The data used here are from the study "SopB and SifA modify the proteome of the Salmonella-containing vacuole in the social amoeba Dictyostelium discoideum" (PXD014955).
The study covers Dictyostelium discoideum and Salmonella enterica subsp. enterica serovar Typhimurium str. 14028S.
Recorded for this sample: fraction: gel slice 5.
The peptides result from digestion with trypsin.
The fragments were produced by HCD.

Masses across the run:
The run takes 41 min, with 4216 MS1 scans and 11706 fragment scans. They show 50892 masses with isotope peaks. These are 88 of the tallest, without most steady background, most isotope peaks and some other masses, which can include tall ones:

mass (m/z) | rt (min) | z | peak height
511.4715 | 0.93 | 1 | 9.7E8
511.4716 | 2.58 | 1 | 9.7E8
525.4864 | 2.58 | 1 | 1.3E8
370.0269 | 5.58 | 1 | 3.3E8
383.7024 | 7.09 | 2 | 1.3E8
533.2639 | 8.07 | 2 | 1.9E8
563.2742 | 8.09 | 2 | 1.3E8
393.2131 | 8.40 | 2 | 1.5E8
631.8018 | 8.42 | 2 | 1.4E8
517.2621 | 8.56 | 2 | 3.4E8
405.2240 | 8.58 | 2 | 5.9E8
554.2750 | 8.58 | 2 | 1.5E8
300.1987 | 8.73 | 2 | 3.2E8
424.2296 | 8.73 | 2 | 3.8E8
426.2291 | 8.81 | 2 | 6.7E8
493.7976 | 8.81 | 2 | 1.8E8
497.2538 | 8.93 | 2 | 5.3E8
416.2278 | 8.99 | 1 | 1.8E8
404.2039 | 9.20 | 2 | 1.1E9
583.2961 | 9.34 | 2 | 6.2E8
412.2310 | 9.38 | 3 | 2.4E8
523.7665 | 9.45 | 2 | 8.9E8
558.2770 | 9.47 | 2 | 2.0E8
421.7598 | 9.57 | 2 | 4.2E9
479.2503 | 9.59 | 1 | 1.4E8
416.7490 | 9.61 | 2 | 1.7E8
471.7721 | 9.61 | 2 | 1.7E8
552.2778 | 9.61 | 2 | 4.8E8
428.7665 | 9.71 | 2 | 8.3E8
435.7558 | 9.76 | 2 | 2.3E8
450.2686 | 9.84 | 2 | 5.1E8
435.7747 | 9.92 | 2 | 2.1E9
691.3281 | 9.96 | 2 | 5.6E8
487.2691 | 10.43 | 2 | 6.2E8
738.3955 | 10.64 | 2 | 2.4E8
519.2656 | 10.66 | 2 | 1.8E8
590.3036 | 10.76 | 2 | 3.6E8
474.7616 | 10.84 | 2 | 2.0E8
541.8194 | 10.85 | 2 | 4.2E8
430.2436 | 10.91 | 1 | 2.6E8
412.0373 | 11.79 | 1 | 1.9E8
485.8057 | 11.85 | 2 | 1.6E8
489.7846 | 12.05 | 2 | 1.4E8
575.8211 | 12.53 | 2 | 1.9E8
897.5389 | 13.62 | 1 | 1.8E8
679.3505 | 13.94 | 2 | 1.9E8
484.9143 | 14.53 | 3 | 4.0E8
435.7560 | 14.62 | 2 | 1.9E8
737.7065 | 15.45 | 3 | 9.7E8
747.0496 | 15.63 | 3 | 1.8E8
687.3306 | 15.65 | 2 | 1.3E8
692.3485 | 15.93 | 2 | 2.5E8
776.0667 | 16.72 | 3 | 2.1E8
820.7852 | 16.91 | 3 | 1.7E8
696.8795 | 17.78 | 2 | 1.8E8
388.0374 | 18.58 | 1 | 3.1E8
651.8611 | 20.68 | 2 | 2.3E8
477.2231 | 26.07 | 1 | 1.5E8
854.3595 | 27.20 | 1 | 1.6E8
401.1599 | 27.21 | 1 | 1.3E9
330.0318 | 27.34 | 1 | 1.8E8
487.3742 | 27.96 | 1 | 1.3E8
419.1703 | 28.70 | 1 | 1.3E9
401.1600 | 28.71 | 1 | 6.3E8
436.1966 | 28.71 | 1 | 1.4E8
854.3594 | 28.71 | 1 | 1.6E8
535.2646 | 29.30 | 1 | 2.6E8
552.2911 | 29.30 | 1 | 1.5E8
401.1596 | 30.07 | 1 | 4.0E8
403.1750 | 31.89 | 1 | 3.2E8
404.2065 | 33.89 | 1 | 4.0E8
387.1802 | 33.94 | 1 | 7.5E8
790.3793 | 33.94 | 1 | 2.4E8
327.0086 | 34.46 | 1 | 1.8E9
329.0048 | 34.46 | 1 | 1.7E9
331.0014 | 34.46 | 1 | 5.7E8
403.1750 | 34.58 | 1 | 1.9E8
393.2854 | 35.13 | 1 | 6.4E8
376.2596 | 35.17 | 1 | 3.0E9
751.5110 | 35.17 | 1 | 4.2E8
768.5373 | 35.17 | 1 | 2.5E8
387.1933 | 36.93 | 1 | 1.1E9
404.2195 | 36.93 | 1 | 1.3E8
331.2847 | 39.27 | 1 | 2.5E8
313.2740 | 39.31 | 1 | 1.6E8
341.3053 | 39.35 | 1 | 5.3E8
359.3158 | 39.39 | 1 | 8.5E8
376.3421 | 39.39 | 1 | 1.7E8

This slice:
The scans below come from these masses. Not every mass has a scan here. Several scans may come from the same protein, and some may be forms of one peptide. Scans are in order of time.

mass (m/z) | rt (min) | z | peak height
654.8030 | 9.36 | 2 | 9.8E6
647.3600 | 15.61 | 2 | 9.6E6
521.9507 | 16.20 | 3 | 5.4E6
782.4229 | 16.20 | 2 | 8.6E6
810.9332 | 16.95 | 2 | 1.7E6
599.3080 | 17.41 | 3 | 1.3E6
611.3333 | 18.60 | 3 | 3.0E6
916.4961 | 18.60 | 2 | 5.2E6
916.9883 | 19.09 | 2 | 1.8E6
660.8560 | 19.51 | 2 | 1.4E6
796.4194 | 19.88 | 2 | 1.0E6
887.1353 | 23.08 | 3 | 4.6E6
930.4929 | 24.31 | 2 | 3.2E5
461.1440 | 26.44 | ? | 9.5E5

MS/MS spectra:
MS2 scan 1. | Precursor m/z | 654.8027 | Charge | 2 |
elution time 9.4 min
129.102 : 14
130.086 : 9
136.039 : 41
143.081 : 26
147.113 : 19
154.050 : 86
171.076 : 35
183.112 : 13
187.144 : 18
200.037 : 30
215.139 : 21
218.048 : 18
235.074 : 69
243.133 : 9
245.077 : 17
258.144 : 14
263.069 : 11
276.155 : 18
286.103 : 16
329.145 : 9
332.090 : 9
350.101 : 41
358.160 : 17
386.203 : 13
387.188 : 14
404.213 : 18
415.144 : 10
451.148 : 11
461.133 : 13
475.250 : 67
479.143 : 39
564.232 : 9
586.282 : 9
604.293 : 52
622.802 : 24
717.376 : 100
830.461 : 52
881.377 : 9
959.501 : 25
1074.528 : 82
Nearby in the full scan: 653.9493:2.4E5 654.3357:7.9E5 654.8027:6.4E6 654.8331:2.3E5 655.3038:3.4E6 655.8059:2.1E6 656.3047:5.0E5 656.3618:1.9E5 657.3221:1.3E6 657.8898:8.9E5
Peak identities:
ion	m/z
y1	147.113
y2	276.155
y3	404.213
y4	475.250
y5	604.293
y6	717.376
y7	830.461
y8	959.501
y9	1074.528
b2	235.074
b3	350.101
b4	479.143
y1-H2O	129.102
y1-NH3	130.086
y2-H2O	258.144
y3-H2O	386.203
y3-NH3	387.188
y5-H2O	586.282
b2-CH4SO	171.076
b3-CH4SO	286.103
b3-H2O	332.090
b4-CH4SO	415.144
b4-H2O	461.133
a4	451.148
p-CH4SO(2+)	622.802
int(EI-CO)	215.139
int(EI)	243.133
int(DE)	245.077
int(M(ox)D)	263.069
int(EAQ)	329.145
int(DEI)	358.160
Best match: SM(ox)DEILEAQEK
Probability: 99%
From: a variant or close relative of cAMP-regulated D2 protein (D2, P18142)

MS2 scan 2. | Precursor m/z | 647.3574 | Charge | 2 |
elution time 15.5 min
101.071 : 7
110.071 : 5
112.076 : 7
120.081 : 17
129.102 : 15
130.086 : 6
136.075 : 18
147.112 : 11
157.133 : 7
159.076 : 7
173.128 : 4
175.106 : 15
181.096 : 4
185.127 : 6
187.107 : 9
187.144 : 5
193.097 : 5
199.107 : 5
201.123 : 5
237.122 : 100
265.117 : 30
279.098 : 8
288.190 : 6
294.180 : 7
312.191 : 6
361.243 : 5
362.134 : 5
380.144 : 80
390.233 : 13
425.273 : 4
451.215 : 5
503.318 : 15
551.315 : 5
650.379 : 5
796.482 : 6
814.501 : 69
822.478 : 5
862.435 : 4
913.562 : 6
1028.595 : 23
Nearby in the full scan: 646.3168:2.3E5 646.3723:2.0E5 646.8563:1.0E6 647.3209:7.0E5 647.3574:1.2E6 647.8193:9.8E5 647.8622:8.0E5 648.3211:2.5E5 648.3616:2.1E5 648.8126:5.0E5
Peak identities:
ion	m/z
y1	147.112
y4	390.233
y5	503.318
y8	814.501
y9	913.562
y10	1028.595
b2	265.117
b3	380.144
y1-H2O	129.102
y1-NH3	130.086
y8-H2O	796.482
b3-H2O	362.134
a2	237.122
int(PT-H2O)	181.096
int(SV)	187.107
int(PT)	199.107
int(YD)	279.098
int(PTI-H2O)	294.180
int(PTI)	312.191
int(PTII)	425.273
imm Y	136.075
Best match: TYDVPTIIGSVK picked at isotope +1
Probability: 99%
From: a variant or close relative of cAMP-regulated D2 protein (D2, P18142)

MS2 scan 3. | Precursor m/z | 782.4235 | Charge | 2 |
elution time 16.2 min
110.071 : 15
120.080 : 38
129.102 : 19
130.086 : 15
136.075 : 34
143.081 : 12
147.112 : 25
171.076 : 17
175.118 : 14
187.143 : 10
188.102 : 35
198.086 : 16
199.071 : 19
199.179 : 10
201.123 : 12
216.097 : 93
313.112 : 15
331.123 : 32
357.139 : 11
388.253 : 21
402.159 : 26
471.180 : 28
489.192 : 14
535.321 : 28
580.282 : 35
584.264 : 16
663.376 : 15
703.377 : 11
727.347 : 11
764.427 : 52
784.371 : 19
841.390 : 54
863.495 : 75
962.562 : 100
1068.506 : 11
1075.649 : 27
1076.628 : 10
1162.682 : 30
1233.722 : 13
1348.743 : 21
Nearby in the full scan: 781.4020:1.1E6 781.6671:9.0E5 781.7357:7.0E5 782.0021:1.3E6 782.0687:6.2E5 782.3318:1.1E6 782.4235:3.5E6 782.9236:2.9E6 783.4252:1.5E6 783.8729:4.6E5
Peak identities:
ion	m/z
y1	147.112
y4	388.253
y5	535.321
y6	663.376
y7	764.427
y8	863.495
y9	962.562
y10	1075.649
y11	1162.682
y12	1233.722
y13	1348.743
b2	216.097
b3	331.123
b4	402.159
b5	489.192
y1-H2O	129.102
y1-NH3	130.086
b2-H2O	198.086
b2-NH3	199.071
b3-H2O	313.112
b5-H2O	471.180
b6-H2O	584.264
a2	188.102
int(SI)	201.123
imm F	120.080
Best match: NTDASIVVTQFGAIK
Probability: 99%
From: cAMP-regulated D2 protein (D2, P18142)

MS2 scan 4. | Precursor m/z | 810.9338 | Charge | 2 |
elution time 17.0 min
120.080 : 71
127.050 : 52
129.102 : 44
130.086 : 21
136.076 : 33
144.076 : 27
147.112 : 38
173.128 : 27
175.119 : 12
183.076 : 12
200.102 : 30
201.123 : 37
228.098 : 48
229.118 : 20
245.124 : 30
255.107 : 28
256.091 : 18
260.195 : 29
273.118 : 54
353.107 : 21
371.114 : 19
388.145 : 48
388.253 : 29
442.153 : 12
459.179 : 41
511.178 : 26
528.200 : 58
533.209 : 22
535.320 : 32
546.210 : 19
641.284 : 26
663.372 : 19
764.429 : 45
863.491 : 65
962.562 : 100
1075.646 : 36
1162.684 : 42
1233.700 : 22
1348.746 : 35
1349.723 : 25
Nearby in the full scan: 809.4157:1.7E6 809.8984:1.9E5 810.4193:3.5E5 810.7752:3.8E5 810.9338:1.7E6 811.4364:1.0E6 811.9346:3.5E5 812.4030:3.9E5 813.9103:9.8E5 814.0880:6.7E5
Relative to scan 3, this peptide measures about 57.02 Da heavier. The peaks in common include scan 3's y6, y7, y8, y9, y10, y11, y12 and y13. Shifted by that mass: that scan's b2 to 273.118, b3 to 388.145, b4 to 459.179, b5 to 546.210.
Peak identities:
ion	m/z
y1	147.112
y2	260.195
y4	388.253
y5	535.320
y6	663.372
y7	764.429
y8	863.491
y9	962.562
y10	1075.646
y11	1162.684
y12	1233.700
y13	1348.746
b2	273.118
b3	388.145
b4	459.179
b5	546.210
y1-H2O	129.102
y1-NH3	130.086
b2-H2O	255.107
b2-NH3	256.091
b3-NH3	371.114
b4-NH3	442.153
b5-H2O	528.200
b6-H2O	641.284
a1	144.076
a2	245.124
int(SI-CO)	173.128
int(SI)	201.123
imm F	120.080
Best match: (cam)-NTDASIVVTQFGAIK
Probability: 60%
From: cAMP-regulated D2 protein (D2, P18142), if the peptide is right

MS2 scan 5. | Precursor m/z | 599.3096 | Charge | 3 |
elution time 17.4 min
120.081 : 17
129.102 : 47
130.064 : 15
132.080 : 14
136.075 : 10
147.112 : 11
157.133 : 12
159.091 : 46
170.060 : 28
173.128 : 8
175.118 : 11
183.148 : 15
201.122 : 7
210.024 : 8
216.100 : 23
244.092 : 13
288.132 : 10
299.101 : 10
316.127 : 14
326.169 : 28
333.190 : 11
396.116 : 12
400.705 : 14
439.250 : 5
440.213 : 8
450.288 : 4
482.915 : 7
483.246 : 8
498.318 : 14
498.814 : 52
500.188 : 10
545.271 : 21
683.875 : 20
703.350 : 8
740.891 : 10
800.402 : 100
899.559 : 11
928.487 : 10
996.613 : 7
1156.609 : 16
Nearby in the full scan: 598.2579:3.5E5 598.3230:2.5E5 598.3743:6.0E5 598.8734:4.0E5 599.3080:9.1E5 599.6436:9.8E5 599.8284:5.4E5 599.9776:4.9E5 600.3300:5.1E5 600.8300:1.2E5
Peak identities:
ion	m/z
y1	175.118
y5	703.350
y6	800.402
y6(2+)	400.705
y9	1156.609
y11(2+)	683.875
y12(2+)	740.891
b2	316.127
a2	288.132
int(PID)	326.169
int(PIDL)	439.250
int(NPID)	440.213
imm W	159.091
Best match: WENPIDLKPWENVR
Probability: 99%
From: cAMP-regulated D2 protein (D2, P18142)

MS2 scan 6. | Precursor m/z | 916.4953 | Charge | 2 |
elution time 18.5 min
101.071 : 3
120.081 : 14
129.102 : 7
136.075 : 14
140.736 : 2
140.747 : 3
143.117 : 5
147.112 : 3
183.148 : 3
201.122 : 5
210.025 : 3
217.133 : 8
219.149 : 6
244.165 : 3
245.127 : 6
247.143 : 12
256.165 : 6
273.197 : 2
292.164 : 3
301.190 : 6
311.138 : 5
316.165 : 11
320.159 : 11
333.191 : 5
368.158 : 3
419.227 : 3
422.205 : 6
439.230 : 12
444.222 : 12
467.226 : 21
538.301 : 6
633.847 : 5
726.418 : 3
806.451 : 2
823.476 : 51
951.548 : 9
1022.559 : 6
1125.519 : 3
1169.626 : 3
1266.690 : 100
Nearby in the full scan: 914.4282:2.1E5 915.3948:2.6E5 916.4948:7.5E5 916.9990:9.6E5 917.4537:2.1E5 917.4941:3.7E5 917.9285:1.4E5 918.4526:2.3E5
Peak identities:
ion	m/z
y6	726.418
y7	823.476
y8	951.548
y9	1022.559
y10	1169.626
y11	1266.690
y11(2+)	633.847
b2	247.143
b4	467.226
y7-NH3	806.451
a2	219.149
a4	439.230
int(PF-CO)	217.133
int(PF)	245.127
int(FY)	311.138
int(PFA)	316.165
int(YGV)	320.159
int(FYG)	368.158
int(PFAQ)	444.222
imm Q	101.071
imm F	120.081
imm Y	136.075
Best match: VFYGVPFAQPPVNQLR
Probability: 99%
From: cAMP-regulated D2 protein (D2, P18142)

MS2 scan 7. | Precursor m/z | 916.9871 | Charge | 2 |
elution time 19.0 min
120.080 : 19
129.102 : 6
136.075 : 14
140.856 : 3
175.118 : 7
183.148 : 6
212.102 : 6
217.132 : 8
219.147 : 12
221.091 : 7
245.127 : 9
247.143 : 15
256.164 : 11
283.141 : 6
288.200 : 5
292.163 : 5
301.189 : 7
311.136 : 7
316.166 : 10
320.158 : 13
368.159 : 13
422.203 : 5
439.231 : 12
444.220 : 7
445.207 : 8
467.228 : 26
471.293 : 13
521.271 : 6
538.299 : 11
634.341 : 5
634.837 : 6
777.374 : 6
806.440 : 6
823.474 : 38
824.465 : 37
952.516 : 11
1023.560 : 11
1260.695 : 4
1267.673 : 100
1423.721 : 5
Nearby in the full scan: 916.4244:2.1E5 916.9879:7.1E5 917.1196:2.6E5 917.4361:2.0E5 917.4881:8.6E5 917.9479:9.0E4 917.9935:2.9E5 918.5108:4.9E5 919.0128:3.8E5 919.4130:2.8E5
Relative to scan 6, the neutral mass is about 0.98 Da heavier. The peaks in common include scan 6's b2, b4 and y7. Moved by the same mass, divided by the ion's charge: that scan's y8 to 952.516, y9 to 1023.560, y11 to 1267.673, y11(2+) to 634.341.
Peak identities:
ion	m/z
y1	175.118
y2	288.200
y7	823.474
y8	952.516
y9	1023.560
y11	1267.673
y11(2+)	634.341
b2	247.143
b4	467.228
a2	219.147
a4	439.231
int(PF-CO)	217.132
int(YG)	221.091
int(PF)	245.127
int(FY-CO)	283.141
int(FY)	311.136
int(PFA)	316.166
int(YGV)	320.158
int(FYG)	368.159
int(PFAQ(deam))	445.207
imm F	120.080
imm Y	136.075
y11(2+) 13C	634.837
Best match: VFYGVPFAQ(deam)PPVNQLR
Probability: 65%
Next best: VFYGVPFAQPPVNQ(deam)LR (prob. 20%); VFYGVPFAQPPVN(deam)QLR (prob. 10%)
From: cAMP-regulated D2 protein (D2, P18142)

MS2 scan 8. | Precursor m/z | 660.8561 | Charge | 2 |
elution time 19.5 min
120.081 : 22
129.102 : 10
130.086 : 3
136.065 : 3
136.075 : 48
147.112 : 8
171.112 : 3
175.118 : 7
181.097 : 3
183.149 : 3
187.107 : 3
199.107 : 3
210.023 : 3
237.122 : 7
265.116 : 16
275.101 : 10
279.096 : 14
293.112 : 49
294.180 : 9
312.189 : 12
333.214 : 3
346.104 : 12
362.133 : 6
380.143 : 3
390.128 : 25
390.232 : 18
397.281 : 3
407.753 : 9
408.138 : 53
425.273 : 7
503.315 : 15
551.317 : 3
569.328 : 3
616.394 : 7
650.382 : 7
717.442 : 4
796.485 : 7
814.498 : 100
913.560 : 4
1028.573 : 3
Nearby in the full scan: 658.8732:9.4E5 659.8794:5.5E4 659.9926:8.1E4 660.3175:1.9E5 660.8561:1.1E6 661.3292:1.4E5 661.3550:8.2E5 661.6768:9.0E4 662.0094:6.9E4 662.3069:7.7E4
Peak identities:
ion	m/z
y1	147.112
y3	333.214
y4	390.232
y5	503.315
y6	616.394
y7	717.442
y8	814.498
y8(2+)	407.753
y9	913.560
b2	293.112
b3	408.138
y1-H2O	129.102
y1-NH3	130.086
y8-H2O	796.485
b2-H2O	275.101
b3-H2O	390.128
a2	265.116
a3	380.143
int(IG)	171.112
int(PT-H2O)	181.097
int(SV)	187.107
int(PT)	199.107
int(YD)	279.096
int(PTI-H2O)	294.180
int(PTI)	312.189
int(PTII)	425.273
int(PTIIGS)	569.328
imm Y	136.075
Best match: (fo)-TYDVPTIIGSVK
Probability: 80%
Next best: T(fo)YDVPTIIGSVK (prob. 10%)
From: a variant or close relative of cAMP-regulated D2 protein (D2, P18142)

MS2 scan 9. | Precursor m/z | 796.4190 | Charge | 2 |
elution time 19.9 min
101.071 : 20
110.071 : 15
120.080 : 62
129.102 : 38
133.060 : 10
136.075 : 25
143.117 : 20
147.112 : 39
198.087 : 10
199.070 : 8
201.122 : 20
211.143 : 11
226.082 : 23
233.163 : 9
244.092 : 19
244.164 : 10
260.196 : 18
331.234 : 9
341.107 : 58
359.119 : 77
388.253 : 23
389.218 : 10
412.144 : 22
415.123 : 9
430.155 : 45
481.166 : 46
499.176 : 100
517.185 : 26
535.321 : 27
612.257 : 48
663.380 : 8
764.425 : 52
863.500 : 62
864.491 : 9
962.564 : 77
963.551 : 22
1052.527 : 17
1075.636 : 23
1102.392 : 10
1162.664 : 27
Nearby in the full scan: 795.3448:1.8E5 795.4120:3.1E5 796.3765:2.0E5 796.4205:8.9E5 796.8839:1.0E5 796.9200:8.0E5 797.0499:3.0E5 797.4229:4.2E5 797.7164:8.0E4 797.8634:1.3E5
Against scan 3, the neutral mass is about 27.99 Da heavier. Shared peaks include that scan's y1, y4, y5, y6, y7, y8, y9 and y10. Moved by the same mass: that scan's b2 to 244.092, b3 to 359.119, b4 to 430.155, b5 to 517.185.
Peak identities:
ion	m/z
y1	147.112
y2	260.196
y3	331.234
y4	388.253
y5	535.321
y6	663.380
y7	764.425
y8	863.500
y9	962.564
y10	1075.636
b2	244.092
b3	359.119
b4	430.155
b5	517.185
y1-H2O	129.102
b2-H2O	226.082
b3-H2O	341.107
b4-H2O	412.144
b5-H2O	499.176
b6-H2O	612.257
int(SI)	201.122
int(FGAI)	389.218
imm Q	101.071
imm F	120.080
Best match: (fo)-NTDASIVVTQFGAIK
Probability: 90%
From: cAMP-regulated D2 protein (D2, P18142)

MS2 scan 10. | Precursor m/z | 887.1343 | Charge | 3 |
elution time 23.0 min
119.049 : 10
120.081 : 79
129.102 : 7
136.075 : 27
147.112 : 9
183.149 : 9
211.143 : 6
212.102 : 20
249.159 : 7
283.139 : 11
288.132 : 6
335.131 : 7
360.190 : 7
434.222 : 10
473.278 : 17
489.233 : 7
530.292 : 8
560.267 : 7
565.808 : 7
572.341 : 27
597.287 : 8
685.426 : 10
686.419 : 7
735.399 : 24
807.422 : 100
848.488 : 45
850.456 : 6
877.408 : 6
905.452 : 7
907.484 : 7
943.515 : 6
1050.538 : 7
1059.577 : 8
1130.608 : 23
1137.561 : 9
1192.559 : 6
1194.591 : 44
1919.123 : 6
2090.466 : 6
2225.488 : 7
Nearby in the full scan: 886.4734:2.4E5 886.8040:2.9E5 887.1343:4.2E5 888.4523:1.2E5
Peak identities:
ion	m/z
y1	147.112
y4	434.222
y5	597.287
y7	807.422
y10	1050.538
y11	1137.561
y12	1194.591
y19(2+)	905.452
b3	360.190
b4	473.278
b5	572.341
b6	735.399
b7	848.488
b10	1059.577
b11	1130.608
y1-H2O	129.102
int(IP-CO)	183.149
int(IP)	211.143
int(PGG)	212.102
int(PGGA)	283.139
int(PLYD)	489.233
int(PLYDA)	560.267
int(PVIVYI)	685.426
imm F	120.081
imm Y	136.075
Best match: YPVIVYIPGGAFSVGSGSVPLYDATK picked at isotope +2
Probability: 98%
From: cAMP-regulated D2 protein (D2, P18142)

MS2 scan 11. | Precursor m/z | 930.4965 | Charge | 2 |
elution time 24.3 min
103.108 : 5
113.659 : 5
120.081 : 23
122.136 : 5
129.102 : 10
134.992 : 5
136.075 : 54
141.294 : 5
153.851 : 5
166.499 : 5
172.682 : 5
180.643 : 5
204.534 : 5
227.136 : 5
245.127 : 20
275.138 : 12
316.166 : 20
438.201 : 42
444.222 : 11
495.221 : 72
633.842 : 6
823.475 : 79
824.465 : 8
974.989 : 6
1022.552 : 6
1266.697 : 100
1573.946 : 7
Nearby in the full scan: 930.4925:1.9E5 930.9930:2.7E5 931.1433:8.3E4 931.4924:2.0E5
Peak identities:
ion	m/z
y7	823.475
y11	1266.697
y11(2+)	633.842
b2	275.138
b3	438.201
b4	495.221
int(PF)	245.127
int(PFA)	316.166
int(PFAQ)	444.222
imm F	120.081
imm Y	136.075
Best match: (fo)-VFYGVPFAQPPVNQLR
Probability: 40%
From: cAMP-regulated D2 protein (D2, P18142), if the peptide is right

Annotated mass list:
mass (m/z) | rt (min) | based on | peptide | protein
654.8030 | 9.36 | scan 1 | SM(ox)DEILEAQEK | a variant or close relative of D2
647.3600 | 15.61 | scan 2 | TYDVPTIIGSVK picked at isotope +1 | a variant or close relative of D2
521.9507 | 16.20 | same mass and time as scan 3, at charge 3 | NTDASIVVTQFGAIK | D2
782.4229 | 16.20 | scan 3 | NTDASIVVTQFGAIK | D2
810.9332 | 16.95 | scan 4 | (cam)-NTDASIVVTQFGAIK (uncertain) | D2, if the peptide is right
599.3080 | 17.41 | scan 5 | WENPIDLKPWENVR | D2
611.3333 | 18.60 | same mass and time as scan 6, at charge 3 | VFYGVPFAQPPVNQLR | D2
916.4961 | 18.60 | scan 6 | VFYGVPFAQPPVNQLR | D2
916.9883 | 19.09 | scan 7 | VFYGVPFAQ(deam)PPVNQLR (site uncertain) | D2
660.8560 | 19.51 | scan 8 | (fo)-TYDVPTIIGSVK (site uncertain) | a variant or close relative of D2
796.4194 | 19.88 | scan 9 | (fo)-NTDASIVVTQFGAIK | D2
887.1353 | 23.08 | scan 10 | YPVIVYIPGGAFSVGSGSVPLYDATK picked at isotope +2 | D2
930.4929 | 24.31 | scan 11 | (fo)-VFYGVPFAQPPVNQLR (only a guess) | D2, if the peptide is right
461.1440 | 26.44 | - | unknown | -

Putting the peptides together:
- Scans 1, 2, 3, 5, 6, 7, 8, 9 and 10: 6 peptides of cAMP-regulated D2 protein (D2, P18142) or of its close relatives. Scans 4 and 11 may belong here too.